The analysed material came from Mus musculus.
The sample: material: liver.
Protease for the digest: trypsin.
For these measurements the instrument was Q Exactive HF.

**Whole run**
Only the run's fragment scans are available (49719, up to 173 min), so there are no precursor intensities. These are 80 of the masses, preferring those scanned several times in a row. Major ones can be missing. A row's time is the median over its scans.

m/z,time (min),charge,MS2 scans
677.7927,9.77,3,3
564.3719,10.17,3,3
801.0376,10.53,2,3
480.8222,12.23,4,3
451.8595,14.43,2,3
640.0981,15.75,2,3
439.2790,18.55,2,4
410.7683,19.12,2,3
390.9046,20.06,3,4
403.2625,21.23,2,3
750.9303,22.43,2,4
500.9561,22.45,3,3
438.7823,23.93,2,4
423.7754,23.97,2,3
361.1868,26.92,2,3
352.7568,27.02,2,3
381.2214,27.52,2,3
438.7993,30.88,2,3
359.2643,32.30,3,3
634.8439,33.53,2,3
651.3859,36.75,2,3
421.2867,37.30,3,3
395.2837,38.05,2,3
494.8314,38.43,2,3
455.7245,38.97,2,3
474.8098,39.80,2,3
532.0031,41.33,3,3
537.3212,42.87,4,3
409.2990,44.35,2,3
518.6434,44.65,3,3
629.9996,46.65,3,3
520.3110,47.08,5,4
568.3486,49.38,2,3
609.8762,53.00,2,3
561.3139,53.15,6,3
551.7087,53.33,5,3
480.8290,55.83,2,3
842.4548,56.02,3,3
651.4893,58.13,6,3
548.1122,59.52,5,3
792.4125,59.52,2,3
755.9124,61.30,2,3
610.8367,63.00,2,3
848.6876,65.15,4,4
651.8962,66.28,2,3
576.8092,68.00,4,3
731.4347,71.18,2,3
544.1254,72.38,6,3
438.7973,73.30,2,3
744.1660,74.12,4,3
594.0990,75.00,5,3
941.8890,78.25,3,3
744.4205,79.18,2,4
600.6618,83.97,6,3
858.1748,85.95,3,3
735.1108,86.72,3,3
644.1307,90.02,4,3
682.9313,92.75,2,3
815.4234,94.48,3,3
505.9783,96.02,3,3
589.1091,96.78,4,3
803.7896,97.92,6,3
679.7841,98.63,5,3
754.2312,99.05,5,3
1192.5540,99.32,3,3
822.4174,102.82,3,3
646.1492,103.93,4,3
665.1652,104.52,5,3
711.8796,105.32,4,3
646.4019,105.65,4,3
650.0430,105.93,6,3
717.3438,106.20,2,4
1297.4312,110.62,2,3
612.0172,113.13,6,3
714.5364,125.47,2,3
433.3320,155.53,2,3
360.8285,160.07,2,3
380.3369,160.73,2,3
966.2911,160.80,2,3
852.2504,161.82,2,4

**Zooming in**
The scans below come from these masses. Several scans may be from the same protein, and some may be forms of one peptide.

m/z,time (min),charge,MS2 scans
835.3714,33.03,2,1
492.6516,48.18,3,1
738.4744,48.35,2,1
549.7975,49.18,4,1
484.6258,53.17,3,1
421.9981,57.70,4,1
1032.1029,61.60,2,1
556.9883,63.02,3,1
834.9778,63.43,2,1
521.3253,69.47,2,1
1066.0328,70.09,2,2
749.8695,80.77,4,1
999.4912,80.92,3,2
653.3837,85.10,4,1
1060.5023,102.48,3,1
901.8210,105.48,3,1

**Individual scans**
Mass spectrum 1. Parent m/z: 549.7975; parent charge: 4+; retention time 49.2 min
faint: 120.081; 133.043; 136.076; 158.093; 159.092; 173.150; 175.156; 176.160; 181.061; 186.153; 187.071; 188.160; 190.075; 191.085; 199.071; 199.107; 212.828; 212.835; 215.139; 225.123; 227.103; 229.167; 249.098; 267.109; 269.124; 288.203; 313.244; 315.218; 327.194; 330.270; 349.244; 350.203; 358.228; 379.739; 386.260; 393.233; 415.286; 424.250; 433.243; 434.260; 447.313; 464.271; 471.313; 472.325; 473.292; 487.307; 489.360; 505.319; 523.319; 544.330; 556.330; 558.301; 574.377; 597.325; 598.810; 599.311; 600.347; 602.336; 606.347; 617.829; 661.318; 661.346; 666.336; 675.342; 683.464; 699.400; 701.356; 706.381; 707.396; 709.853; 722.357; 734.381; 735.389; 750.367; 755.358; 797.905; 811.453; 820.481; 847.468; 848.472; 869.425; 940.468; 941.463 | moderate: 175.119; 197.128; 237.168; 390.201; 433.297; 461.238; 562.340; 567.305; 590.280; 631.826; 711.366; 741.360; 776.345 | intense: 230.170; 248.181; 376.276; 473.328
Call: [+229.1629]-C[+57.0215]AEADK[+229.1629]ESC[+57.0215]LTPK[+229.1629] [99%]
Labelled peaks: 230.17 intact tag; 473.33 y2+; 376.28 y1+; 631.83 b7++; 567.31 b6++; 590.28 b3+; 237.17 y2++; 461.24 b2+; 776.35 b5+; 390.20 b1+; 755.36 b9++; 675.34 b8++; 666.34 b8-H2O++; 133.04 immonium C(cam); 544.33 internal ADK[+229.1629]; 574.38 y3+; 424.25 y5++; 602.34 internal DK[+229.1629]E; 661.32 b4+; 433.24 a2+; 558.30 b6-H2O++

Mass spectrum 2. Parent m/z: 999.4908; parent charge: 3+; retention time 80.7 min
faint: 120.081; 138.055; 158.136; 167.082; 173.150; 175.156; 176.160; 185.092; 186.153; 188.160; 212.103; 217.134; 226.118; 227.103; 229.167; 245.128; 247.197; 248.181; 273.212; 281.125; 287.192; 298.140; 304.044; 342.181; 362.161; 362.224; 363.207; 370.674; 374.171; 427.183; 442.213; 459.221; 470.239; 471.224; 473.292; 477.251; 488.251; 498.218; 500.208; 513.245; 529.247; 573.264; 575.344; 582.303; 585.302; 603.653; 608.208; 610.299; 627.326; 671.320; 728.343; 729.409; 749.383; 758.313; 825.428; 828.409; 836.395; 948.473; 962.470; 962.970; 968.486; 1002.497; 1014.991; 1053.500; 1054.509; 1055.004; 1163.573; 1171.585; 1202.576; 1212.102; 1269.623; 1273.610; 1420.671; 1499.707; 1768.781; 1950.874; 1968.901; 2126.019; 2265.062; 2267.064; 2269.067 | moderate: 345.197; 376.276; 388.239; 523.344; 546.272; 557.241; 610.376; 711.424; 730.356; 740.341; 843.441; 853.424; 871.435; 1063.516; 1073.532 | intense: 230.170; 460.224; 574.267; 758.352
Call: [+229.1629]-DDNPSLPPFERPEAEAMC[+57.0215]TSFK[+229.1629] [99%]
Labelled peaks: 460.22 b2+; 230.17 intact tag; 574.27 b3+; 758.35 b5+; 345.20 b1+; 871.44 b6+; 376.28 y1+; 843.44 a6+; 730.36 a5+; 740.34 b5-H2O+; 546.27 a3+; 1063.52 b17++; 610.38 y3+; 557.24 b3-NH3+; 523.34 y2+; 853.42 b6-H2O+; 1073.53 y7+; 711.42 y4+; 671.32 b4+; 1499.71 y11+; 1212.10 y19++; 471.22 internal PPFE; 828.41 y12++; 227.10 internal PE; 1273.61 y9+; 120.08 immonium F; 1002.50 y6+; 627.33 internal PPFER; 1055.00 b17-H2O++ 13C; 342.18 internal PPF; 167.08 internal PS-H2O; 298.14 internal PEA; 1014.99 y15++; 374.17 internal PFE; 2126.02 b17+; 1202.58 y8+; 1054.51 b17-H2O++; 217.13 internal PF-CO; 962.97 b15++ 13C; 245.13 internal PF; 427.18 internal PEAE; 212.10 internal NP; 749.38 b11++; 1163.57 y18++; 442.21 b2-H2O+; 185.09 internal PS; 498.22 internal PEAEA; 962.47 b15++; 968.49 b7+

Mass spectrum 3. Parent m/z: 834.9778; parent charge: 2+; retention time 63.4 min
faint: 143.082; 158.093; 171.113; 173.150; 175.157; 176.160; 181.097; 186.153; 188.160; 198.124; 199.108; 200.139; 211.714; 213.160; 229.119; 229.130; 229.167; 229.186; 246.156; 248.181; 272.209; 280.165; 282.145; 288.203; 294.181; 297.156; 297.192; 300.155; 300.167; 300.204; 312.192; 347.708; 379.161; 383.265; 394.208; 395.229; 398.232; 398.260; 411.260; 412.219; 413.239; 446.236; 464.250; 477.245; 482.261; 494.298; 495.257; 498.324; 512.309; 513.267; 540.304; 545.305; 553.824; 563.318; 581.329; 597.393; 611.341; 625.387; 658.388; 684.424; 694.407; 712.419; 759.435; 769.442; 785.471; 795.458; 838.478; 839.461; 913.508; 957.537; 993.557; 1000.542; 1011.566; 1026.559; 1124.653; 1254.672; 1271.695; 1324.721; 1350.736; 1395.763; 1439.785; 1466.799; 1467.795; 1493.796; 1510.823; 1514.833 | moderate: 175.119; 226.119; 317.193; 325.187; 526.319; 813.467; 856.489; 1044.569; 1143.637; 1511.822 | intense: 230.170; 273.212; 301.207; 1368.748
Call: [+229.1629]-APQVSTPTLVEAAR [99%]
Labelled peaks: 230.17 intact tag; 273.21 a1+; 301.21 b1+; 1368.75 y13+; 226.12 internal PQ; 175.12 y1+; 856.49 y8+; 1044.57 y10+; 317.19 y3+; 526.32 b3+; 325.19 internal PQV; 813.47 b6+; 1143.64 y11+; 625.39 b4+; 712.42 b5+; 597.39 a4+; 158.09 y1-NH3+; 294.18 internal PTL-H2O; 498.32 a3+; 312.19 internal PTL; 181.10 internal TP-H2O; 957.54 y9+; 1011.57 b8+; 199.11 internal TP; 411.26 internal PTLV; 198.12 internal PQ-CO; 446.24 y4+; 658.39 y6+; 545.31 y5+; 229.13 y2-NH3+; 540.30 internal PTLVE; 795.46 b6-H2O+; 398.26 b2+; 993.56 b8-H2O+; 300.17 y3-NH3+; 785.47 a6+; 1271.70 y12+; 246.16 y2+; 412.22 internal PQVS; 1350.74 y13-H2O+; 694.41 b5-H2O+; 611.34 internal PTLVEA; 300.16 internal TPT; 1124.65 b9+; 1254.67 y12-NH3+; 413.24 internal TPTL; 839.46 y8-NH3+; 229.12 internal VE; 759.44 y7+; 171.11 internal TP-CO; 1026.56 y10-H2O+; 213.16 internal LV; 513.27 internal PQVST; 282.15 internal TPT-H2O; 684.42 a5+; 563.32 y11-H2O++; 143.08 internal AA; 838.48 y8-H2O+

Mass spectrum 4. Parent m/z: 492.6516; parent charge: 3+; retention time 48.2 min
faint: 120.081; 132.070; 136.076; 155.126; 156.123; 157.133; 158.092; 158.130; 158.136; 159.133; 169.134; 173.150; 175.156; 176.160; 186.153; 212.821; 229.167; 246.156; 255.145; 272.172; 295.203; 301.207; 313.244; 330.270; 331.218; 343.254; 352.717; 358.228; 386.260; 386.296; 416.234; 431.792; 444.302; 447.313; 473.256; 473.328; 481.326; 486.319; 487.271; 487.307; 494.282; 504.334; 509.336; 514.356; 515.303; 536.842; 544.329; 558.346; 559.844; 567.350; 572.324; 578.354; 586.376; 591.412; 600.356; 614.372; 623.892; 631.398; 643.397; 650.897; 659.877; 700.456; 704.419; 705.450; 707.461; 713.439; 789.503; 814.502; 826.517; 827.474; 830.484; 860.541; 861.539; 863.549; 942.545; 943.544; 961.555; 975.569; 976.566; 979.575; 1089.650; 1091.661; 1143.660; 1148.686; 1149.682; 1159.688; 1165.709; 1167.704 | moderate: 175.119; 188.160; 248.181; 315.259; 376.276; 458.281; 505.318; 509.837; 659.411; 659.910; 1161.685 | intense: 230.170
Call: [+229.1629]-LDGVK[+229.1629]EK[+229.1629] [99%]
Labelled peaks: 230.17 intact tag; 509.84 y5++; 376.28 y1+; 458.28 b2+; 505.32 y2+; 315.26 a1+; 343.25 b1+; 515.30 b3+; 586.38 a4+; 567.35 y6++; 614.37 b4+; 431.79 y3++; 558.35 y6-H2O++; 487.31 a3+; 486.32 b5++; 481.33 y4++; 643.40 internal GVK[+229.1629]E; 514.36 internal GVK[+229.1629]

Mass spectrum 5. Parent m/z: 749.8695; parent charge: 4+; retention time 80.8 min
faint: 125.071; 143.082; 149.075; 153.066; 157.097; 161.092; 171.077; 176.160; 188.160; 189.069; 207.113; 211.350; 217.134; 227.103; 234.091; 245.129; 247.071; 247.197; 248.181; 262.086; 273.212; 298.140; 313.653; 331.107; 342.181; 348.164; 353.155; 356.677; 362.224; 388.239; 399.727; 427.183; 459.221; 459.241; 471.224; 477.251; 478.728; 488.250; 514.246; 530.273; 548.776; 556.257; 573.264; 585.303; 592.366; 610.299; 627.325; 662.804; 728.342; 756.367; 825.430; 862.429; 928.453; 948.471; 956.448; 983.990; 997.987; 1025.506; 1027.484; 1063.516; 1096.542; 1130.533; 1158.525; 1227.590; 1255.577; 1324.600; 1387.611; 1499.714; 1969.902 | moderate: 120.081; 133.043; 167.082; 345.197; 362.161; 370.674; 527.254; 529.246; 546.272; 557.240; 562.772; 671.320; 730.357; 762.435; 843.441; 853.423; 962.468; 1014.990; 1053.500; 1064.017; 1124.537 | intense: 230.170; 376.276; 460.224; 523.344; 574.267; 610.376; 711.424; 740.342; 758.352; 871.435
Same neutral mass as scan 2, in a different charge state and at about the same time. The peaks in common include that scan's b15++, b17++, y1+, y2+, y3+, y4+, y11+ and y15++.
Call: [+229.1629]-DDNPSLPPFERPEAEAMC[+57.0215]TSFK[+229.1629] [99%]
Labelled peaks: 574.27 b3+; 376.28 y1+; 460.22 b2+; 523.34 y2+; 758.35 b5+; 610.38 y3+; 740.34 b5-H2O+; 230.17 intact tag; 711.42 y4+; 871.44 b6+; 843.44 a6+; 730.36 a5+; 120.08 immonium F; 133.04 immonium C(cam); 962.47 b15++; 671.32 b4+; 345.20 b1+; 853.42 b6-H2O+; 1064.02 b17++ 13C; 557.24 b3-NH3+; 546.27 a3+; 1014.99 y15++; 997.99 b16++; 1063.52 b17++; 627.33 internal PPFER; 530.27 internal PFER; 217.13 internal PF-CO; 234.09 internal C[+57.0215]T-CO; 471.22 internal PPFE; 245.13 internal PF; 227.10 internal PE; 592.37 y3-H2O+; 756.37 internal PFERPE; 262.09 internal C[+57.0215]T; 862.43 b13++; 1499.71 y11+; 427.18 internal PEAE; 556.26 b3-H2O+; 342.18 internal PPF; 298.14 internal PEA

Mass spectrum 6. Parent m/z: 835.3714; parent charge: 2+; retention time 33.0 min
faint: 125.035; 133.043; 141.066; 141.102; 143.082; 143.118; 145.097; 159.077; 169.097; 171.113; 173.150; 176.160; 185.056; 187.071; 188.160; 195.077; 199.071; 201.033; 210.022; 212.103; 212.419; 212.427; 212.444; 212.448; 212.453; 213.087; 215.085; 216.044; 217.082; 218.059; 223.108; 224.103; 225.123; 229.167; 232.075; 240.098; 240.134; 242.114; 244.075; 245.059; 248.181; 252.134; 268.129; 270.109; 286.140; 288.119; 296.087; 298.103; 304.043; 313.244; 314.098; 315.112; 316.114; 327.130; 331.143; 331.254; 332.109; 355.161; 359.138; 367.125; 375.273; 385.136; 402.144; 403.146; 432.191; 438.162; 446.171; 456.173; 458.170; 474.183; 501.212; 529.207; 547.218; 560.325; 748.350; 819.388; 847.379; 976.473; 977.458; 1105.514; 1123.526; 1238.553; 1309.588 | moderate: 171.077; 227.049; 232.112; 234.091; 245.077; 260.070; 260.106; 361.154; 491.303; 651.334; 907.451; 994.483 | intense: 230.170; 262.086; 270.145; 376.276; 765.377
Call: TC[+57.0215]VADESAANC[+57.0215]DK[+229.1629] [99%]
Labelled peaks: 376.28 y1+; 262.09 b2+; 230.17 intact tag; 765.38 y4+; 651.33 y3+; 232.11 internal C[+57.0215]V-CO; 491.30 y2+; 361.15 b3+; 994.48 y7+; 907.45 y6+; 234.09 a2+; 260.11 internal C[+57.0215]V; 245.08 internal DE; 187.07 internal AD; 133.04 immonium C(cam); 1123.53 y8+; 286.14 internal VAD; 1238.55 y9+; 1309.59 y10+; 331.14 internal C[+57.0215]VA; 748.35 y4-NH3+; 159.08 internal SA; 314.10 internal DES-H2O; 244.08 b2-H2O+; 171.11 internal VA; 270.11 internal ESA-H2O; 432.19 b4+; 316.11 internal ADE; 446.17 internal C[+57.0215]VAD; 332.11 internal DES; 217.08 internal ES; 143.12 internal VA-CO; 1105.51 y8-H2O+; 819.39 y5-NH3+; 143.08 internal AA; 403.15 internal ADES; 547.22 b5+; 199.07 internal ES-H2O; 977.46 y7-NH3+; 141.07 internal SA-H2O; 298.10 internal ADE-H2O; 529.21 b5-H2O+; 976.47 y7-H2O+; 288.12 internal ESA

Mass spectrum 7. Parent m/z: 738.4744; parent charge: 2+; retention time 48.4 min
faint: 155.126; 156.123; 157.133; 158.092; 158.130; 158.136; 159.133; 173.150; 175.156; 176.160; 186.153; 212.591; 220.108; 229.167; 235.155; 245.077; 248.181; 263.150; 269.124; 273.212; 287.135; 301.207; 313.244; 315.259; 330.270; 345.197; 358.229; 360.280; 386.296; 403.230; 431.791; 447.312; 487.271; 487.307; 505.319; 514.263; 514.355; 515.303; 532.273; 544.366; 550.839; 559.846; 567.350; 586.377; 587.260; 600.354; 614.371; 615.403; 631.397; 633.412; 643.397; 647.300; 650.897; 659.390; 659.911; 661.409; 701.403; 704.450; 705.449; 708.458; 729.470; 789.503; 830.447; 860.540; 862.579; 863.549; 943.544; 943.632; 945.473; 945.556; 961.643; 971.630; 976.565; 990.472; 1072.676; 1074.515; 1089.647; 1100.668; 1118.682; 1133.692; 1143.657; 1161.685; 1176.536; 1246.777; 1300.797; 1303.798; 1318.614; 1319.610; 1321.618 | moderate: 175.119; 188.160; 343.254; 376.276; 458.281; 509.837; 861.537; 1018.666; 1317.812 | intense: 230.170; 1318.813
Same neutral mass as scan 4, at another charge and at about the same time. Shared peaks include that scan's b1+, b2+, b3+, b4+, y1+, y2+, y5++ and y6++.
Call: [+229.1629]-LDGVK[+229.1629]EK[+229.1629] [99%]
Labelled peaks: 230.17 intact tag; 458.28 b2+; 509.84 y5++; 376.28 y1+; 1018.67 y5+; 343.25 b1+; 1133.69 y6+; 315.26 a1+; 586.38 a4+; 862.58 y3+; 505.32 y2+; 515.30 b3+; 614.37 b4+; 729.47 precursor-H2O++; 971.63 b5+; 1100.67 b6+; 514.36 internal GVK[+229.1629]; 943.63 y4-H2O+; 643.40 internal GVK[+229.1629]E; 1072.68 a6+; 487.31 a3+; 961.64 y4+; 567.35 y6++; 550.84 b6++

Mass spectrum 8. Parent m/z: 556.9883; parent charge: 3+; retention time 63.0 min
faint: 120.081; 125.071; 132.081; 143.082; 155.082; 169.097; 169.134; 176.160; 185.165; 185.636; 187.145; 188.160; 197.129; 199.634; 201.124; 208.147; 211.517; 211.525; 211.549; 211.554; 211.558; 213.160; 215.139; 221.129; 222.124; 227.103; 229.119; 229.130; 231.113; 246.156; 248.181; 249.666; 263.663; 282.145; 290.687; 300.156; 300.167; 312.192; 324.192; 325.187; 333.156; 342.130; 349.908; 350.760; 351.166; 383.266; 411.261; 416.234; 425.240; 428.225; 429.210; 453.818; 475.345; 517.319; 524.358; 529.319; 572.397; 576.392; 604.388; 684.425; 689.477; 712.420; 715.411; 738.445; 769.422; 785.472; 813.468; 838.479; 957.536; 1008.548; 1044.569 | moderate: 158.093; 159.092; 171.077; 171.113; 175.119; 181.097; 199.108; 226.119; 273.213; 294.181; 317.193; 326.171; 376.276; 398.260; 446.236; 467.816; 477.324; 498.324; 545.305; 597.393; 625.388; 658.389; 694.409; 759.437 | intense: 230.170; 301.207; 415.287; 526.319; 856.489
The same neutral mass as scan 3, in a different charge state and at about the same time. Shared peaks include scan 3's y3+, y4+, y5+, y6+, y7+, y8+, y9+ and y10+.
Call: [+229.1629]-APQVSTPTLVEAAR [99%]
Labelled peaks: 526.32 b3+; 301.21 b1+; 230.17 intact tag; 856.49 y8+; 175.12 y1+; 759.44 y7+; 545.31 y5+; 498.32 a3+; 181.10 internal TP-H2O; 625.39 b4+; 199.11 internal TP; 658.39 y6+; 317.19 y3+; 446.24 y4+; 273.21 a1+; 226.12 internal PQ; 694.41 b5-H2O+; 171.11 internal TP-CO; 597.39 a4+; 158.09 y1-NH3+; 294.18 internal PTL-H2O; 398.26 b2+; 712.42 b5+; 312.19 internal PTL; 197.13 internal TL-H2O; 300.17 y3-NH3+; 229.12 internal VE; 229.13 y2-NH3+; 185.17 internal LV-CO; 300.16 internal TPT; 813.47 b6+; 215.14 internal TL; 187.15 internal TL-CO; 838.48 y8-H2O+; 246.16 y2+; 429.21 y4-NH3+; 957.54 y9+; 143.08 internal AA; 213.16 internal LV; 325.19 internal PQV; 684.43 a5+; 1044.57 y10+; 201.12 internal VE-CO; 785.47 a6+; 411.26 internal PTLV; 428.23 y4-H2O+; 282.15 internal TPT-H2O

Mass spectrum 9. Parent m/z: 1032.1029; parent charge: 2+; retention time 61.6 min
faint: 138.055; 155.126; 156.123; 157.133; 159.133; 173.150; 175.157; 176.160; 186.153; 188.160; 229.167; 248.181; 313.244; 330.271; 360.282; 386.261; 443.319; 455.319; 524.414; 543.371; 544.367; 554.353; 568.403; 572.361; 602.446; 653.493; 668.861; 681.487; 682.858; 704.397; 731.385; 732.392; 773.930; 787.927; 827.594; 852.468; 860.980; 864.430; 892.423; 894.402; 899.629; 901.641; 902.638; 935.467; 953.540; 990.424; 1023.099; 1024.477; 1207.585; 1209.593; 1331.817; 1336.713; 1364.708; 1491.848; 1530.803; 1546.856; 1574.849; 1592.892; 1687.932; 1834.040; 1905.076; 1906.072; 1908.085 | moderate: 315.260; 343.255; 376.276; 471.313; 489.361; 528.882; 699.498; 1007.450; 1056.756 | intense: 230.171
Call: [+229.1629]-LQTC[+57.0215]C[+57.0215]DK[+229.1629]PLLK[+229.1629] [99%]
Labelled peaks: 230.17 intact tag; 1007.45 b6+; 699.50 y4+; 376.28 y1+; 343.26 b1+; 1056.76 y5+; 471.31 b2+; 528.88 y5++; 315.26 a1+; 489.36 y2+; 1364.71 b7+; 682.86 b7++; 572.36 b3+; 704.40 a4+; 787.93 b9++; 568.40 internal K[+229.1629]PL; 732.39 b4+; 681.49 y4-H2O+; 443.32 a2+; 1336.71 a7+; 860.98 y10++; 731.39 b8++; 864.43 a5+; 1546.86 a9+; 455.32 internal K[+229.1629]P; 852.47 y10-NH3++; 1687.93 b10+; 1574.85 b9+; 602.45 y3+; 544.37 a3+; 1592.89 y9+; 892.42 b5+; 1491.85 y8+; 1023.10 precursor-H2O++; 1331.82 y7+; 554.35 b3-H2O+; 990.42 b6-NH3+

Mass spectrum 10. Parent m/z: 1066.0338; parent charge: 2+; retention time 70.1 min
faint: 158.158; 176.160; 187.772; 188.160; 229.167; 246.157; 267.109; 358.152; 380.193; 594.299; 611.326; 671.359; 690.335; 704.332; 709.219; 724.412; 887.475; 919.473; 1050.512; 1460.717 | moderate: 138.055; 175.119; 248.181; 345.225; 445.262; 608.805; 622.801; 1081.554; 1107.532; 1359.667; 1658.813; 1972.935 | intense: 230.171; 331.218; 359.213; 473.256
Call: [+229.1629]-ENPTTFMGHYLHEVAR [99%]
Labelled peaks: 230.17 intact tag; 359.21 b1+; 473.26 b2+; 331.22 a1+; 445.26 a2+; 175.12 y1+; 1658.81 y14+; 345.23 y3+; 622.80 b9++; 1359.67 y11+; 1107.53 b8+; 1081.55 y9+; 671.36 b4+; 1050.51 b7+; 611.33 y5+; 887.48 y7+; 267.11 internal HE; 919.47 b6+; 704.33 b10++; 380.19 internal LHE; 594.30 y5-NH3+; 1460.72 y12+; 358.15 internal GHY; 724.41 y6+; 246.16 y2+

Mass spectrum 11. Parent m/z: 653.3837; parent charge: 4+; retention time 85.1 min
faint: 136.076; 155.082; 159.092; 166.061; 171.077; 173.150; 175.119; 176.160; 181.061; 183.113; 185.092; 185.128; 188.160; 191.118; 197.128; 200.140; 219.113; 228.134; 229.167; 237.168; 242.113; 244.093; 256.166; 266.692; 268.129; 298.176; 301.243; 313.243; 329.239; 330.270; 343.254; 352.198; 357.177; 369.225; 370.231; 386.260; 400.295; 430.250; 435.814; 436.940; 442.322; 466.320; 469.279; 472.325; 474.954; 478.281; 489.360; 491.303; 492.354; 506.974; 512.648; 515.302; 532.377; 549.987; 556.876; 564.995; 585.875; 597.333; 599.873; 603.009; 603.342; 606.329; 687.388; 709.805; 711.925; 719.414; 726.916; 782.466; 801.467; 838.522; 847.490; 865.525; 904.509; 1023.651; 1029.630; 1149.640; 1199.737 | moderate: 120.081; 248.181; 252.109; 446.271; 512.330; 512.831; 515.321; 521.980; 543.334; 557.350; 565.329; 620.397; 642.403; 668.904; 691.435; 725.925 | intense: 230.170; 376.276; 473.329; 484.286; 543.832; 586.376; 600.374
Call: [+229.1629]-VIDK[+229.1629]DGIHNLENIAFPK[+229.1629] [99%]
Labelled peaks: 473.33 y2+; 600.37 b7++; 230.17 intact tag; 376.28 y1+; 484.29 b9+++; 586.38 internal IDK[+229.1629]; 543.83 b6++; 120.08 immonium F; 515.32 b5++; 446.27 b8+++; 668.90 b8++; 691.44 y4+; 620.40 y3+; 725.93 b9++; 565.33 b11+++ 13C; 557.35 b3+; 252.11 internal HN; 521.98 b10+++; 200.14 internal NL-CO; 237.17 y2++; 565.00 b11+++; 329.24 b1+; 228.13 internal NL; 603.34 b12+++ 13C; 357.18 internal NLE; 191.12 internal AF-CO; 603.01 b12+++; 301.24 a1+; 442.32 b2+; 219.11 internal AF; 244.09 internal EN; 1199.74 b7+; 185.13 internal IA; 782.47 b10++; 515.30 y7-H2O++; 1029.63 b5+
Probable second peptide in the scan: [+229.1629]-AEIVPVTTTVLDDK[+229.1629], charge 3, m/z 653.72; its peaks: 430.25 b2+; 491.30 y2+; 543.33 b3+; 606.33 y3+; 642.40 b4+; 719.41 y4+; 838.52 b6+

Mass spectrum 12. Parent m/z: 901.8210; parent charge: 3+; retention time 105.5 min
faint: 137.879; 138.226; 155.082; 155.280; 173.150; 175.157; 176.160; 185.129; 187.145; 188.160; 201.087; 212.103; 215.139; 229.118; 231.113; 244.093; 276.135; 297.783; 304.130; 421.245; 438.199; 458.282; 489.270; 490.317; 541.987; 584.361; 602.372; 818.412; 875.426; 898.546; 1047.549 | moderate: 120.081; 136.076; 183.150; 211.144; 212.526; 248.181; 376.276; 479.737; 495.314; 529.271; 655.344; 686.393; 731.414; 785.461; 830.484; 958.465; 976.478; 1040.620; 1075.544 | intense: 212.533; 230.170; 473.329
Call: [+229.1629]-PPAC[+57.0215]YGTVLAEFQPLVEEPK[+229.1629] [99%]
Labelled peaks: 230.17 intact tag; 473.33 y2+; 958.47 b7-H2O+; 120.08 immonium F; 655.34 b4+; 976.48 b7+; 136.08 immonium Y; 211.14 internal PL; 1075.54 b8+; 731.41 y4+; 376.28 y1+; 183.15 internal PL-CO; 1040.62 y7+; 830.48 y5+; 495.31 b3+; 875.43 b6+; 584.36 y3-H2O+; 185.13 internal LA; 1047.55 a8+; 201.09 internal AE; 602.37 y3+; 276.14 internal FQ; 818.41 b5+; 229.12 internal VE

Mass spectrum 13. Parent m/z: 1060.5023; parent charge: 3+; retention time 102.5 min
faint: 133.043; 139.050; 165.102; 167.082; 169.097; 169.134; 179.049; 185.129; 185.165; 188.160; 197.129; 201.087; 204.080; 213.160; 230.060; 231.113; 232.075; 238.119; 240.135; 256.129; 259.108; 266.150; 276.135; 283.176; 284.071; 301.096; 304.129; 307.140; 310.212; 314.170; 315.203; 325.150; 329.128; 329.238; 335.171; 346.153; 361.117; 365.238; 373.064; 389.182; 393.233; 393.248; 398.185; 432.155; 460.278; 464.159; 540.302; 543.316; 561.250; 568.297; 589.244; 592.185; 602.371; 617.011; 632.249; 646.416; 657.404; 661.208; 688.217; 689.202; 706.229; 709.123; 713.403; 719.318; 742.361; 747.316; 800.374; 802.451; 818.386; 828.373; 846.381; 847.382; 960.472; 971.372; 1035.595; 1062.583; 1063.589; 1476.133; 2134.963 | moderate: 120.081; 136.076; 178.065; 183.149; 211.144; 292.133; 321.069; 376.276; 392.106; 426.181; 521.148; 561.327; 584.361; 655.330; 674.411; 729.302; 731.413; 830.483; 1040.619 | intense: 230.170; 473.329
Against scan 12, the neutral mass is about 476.04 Da heavier. Shared peaks include scan 12's y1+, y2+, y3+, y4+, y5+ and y7+. Shifted by that mass: that scan's b3+ to 971.37 (b9+ here).
Call: C[+57.0215]C[+57.0215]AEANPPAC[+57.0215]YGTVLAEFQPLVEEPK[+229.1629] [90%]
Labelled peaks: 473.33 y2+; 230.17 intact tag; 1040.62 y7+; 376.28 y1+; 136.08 immonium Y; 321.07 b2+; 392.11 b3+; 731.41 y4+; 830.48 y5+; 426.18 internal PPAC[+57.0215]; 584.36 y3-H2O+; 120.08 immonium F; 521.15 b4+; 602.37 y3+; 706.23 b6+; 310.21 internal PLV; 266.15 internal PPA; 133.04 a1+; 329.13 internal PAC[+57.0215]; 361.12 internal C[+57.0215]AE; 713.40 y4-H2O+; 589.24 internal PPAC[+57.0215]Y; 432.16 internal C[+57.0215]AEA; 689.20 b6-NH3+; 592.19 b5+; 971.37 b9+; 688.22 b6-H2O+; 568.30 internal PLVEE; 314.17 internal LAE

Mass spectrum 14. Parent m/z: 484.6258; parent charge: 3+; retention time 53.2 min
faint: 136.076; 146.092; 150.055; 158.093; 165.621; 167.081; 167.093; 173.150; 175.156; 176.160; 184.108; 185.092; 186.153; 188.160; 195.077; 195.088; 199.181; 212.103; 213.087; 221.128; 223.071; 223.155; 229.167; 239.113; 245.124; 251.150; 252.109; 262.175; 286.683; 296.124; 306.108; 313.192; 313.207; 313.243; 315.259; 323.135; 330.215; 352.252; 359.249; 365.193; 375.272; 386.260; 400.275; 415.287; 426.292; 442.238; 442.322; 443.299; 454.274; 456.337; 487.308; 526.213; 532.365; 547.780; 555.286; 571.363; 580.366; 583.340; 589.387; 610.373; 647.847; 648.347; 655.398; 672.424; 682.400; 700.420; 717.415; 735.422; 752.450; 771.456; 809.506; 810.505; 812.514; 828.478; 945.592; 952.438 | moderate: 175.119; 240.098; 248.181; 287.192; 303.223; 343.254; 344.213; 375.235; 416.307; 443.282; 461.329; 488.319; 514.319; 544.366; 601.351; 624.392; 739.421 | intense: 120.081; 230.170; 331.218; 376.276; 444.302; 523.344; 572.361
Call: [+229.1629]-TLQQQTFK[+229.1629] [99%]
Labelled peaks: 230.17 intact tag; 376.28 y1+; 444.30 b2+; 331.22 b1+; 572.36 b3+; 523.34 y2+; 120.08 immonium F; 624.39 y3+; 416.31 a2+; 544.37 a3+; 303.22 a1+; 700.42 b4+; 426.29 b2-H2O+; 828.48 b5+; 672.42 a4+; 735.42 y4-NH3+; 359.25 y1-NH3+; 262.18 y2++; 752.45 y4+
Probable second peptide in the scan: [+229.1629]-NVASLGGHIISR, charge 3, m/z 484.95; its peaks: 175.12 y1+; 375.24 y3+; 443.28 b2+; 488.32 y4+; 514.32 b3+; 601.35 b4+; 682.40 y6+; 739.42 y7+; 771.46 b6+

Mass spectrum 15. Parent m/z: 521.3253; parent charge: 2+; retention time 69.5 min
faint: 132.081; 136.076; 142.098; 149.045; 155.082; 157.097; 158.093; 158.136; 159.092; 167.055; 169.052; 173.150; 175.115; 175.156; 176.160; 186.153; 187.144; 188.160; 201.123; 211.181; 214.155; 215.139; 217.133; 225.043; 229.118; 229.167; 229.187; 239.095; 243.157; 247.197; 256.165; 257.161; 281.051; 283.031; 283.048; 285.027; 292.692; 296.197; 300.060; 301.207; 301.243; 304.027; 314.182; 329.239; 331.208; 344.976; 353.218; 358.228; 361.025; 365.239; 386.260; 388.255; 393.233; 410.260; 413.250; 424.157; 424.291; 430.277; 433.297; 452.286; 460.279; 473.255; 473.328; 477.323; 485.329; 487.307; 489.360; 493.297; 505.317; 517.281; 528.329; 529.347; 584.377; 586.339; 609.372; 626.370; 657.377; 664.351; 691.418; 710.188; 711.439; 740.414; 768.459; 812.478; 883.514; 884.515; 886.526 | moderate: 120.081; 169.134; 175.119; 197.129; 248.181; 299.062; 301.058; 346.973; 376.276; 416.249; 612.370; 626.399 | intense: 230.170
Call: [+229.1629]-WPVVGVR [99%]
Labelled peaks: 230.17 intact tag; 175.12 y1+; 626.40 y6+; 416.25 b1+; 612.37 b3+; 388.26 a1+; 158.09 y1-NH3+; 768.46 b5+; 609.37 y6-NH3+; 159.09 immonium W; 413.25 y4-NH3+; 314.18 y3-NH3+; 430.28 y4+; 584.38 a3+; 711.44 b4+; 529.35 y5+; 257.16 y2-NH3+; 331.21 y3+

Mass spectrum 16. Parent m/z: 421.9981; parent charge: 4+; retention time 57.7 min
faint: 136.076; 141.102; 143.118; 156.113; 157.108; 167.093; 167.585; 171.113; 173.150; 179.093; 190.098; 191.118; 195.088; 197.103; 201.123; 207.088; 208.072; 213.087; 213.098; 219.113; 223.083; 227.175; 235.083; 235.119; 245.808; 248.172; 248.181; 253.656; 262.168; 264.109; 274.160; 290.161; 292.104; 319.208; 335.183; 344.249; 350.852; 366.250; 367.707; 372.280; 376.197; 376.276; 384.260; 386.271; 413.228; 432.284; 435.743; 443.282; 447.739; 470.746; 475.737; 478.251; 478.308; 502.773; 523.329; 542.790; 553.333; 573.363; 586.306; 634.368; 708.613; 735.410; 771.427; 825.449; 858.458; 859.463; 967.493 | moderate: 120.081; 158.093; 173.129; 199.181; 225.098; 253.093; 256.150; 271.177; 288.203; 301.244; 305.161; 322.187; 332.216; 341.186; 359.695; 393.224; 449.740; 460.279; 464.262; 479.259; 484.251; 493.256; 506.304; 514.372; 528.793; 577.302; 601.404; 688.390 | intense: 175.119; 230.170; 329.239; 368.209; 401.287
Call: [+229.1629]-RHPDYSVSLLLR [99%]
Labelled peaks: 368.21 b4++; 175.12 y1+; 401.29 y3+; 230.17 intact tag; 288.20 y2+; 493.26 b6++; 158.09 y1-NH3+; 173.13 internal SL-CO; 484.25 b6-H2O++; 506.30 b2-NH3+; 359.70 b4-NH3++; 449.74 b5++; 271.18 y2-NH3+; 601.40 y5+; 199.18 internal LL-CO; 514.37 y4+; 577.30 b8-H2O++; 136.08 immonium Y; 201.12 internal SL; 386.27 b1+; 213.09 internal PD; 542.79 b7++; 227.18 internal LL; 967.49 b6-H2O+; 384.26 y3-NH3+; 735.41 b4+; 262.17 b2++; 245.81 b4+++; 586.31 b8++; 235.12 internal HP; 523.33 b2+; 253.66 b2-NH3++; 157.11 y1-H2O+

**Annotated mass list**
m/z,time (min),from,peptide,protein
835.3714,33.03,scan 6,TC[+57.0215]VADESAANC[+57.0215]DK[+229.1629],Alb
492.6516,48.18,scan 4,[+229.1629]-LDGVK[+229.1629]EK[+229.1629],Alb
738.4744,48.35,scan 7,[+229.1629]-LDGVK[+229.1629]EK[+229.1629],Alb
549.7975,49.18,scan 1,[+229.1629]-C[+57.0215]AEADK[+229.1629]ESC[+57.0215]LTPK[+229.1629],Alb
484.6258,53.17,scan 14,[+229.1629]-TLQQQTFK[+229.1629],Rad23b (or a close relative)
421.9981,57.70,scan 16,[+229.1629]-RHPDYSVSLLLR,Alb
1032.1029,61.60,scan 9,[+229.1629]-LQTC[+57.0215]C[+57.0215]DK[+229.1629]PLLK[+229.1629],Alb
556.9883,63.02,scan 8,[+229.1629]-APQVSTPTLVEAAR,Alb
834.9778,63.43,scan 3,[+229.1629]-APQVSTPTLVEAAR,Alb
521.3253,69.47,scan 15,[+229.1629]-WPVVGVR,Gpd2
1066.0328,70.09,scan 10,[+229.1629]-ENPTTFMGHYLHEVAR,Alb
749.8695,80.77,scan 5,[+229.1629]-DDNPSLPPFERPEAEAMC[+57.0215]TSFK[+229.1629],Alb
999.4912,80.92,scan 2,[+229.1629]-DDNPSLPPFERPEAEAMC[+57.0215]TSFK[+229.1629],Alb
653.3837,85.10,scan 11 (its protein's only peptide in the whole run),[+229.1629]-VIDK[+229.1629]DGIHNLENIAFPK[+229.1629],Psmb2 (rests on one peptide)
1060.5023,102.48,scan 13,C[+57.0215]C[+57.0215]AEANPPAC[+57.0215]YGTVLAEFQPLVEEPK[+229.1629],Alb
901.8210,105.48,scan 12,[+229.1629]-PPAC[+57.0215]YGTVLAEFQPLVEEPK[+229.1629],Alb

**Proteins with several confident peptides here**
- Scans 1, 2, 3, 4, 5, 6, 7, 8, 9, 10, 12, 13 and 16: 10 peptides of Albumin (Alb, P07724). These scans cover residues 76-88, 131-168, 193-212, 299-309, 361-372, 384-409 and 439-452 of its 608 residues.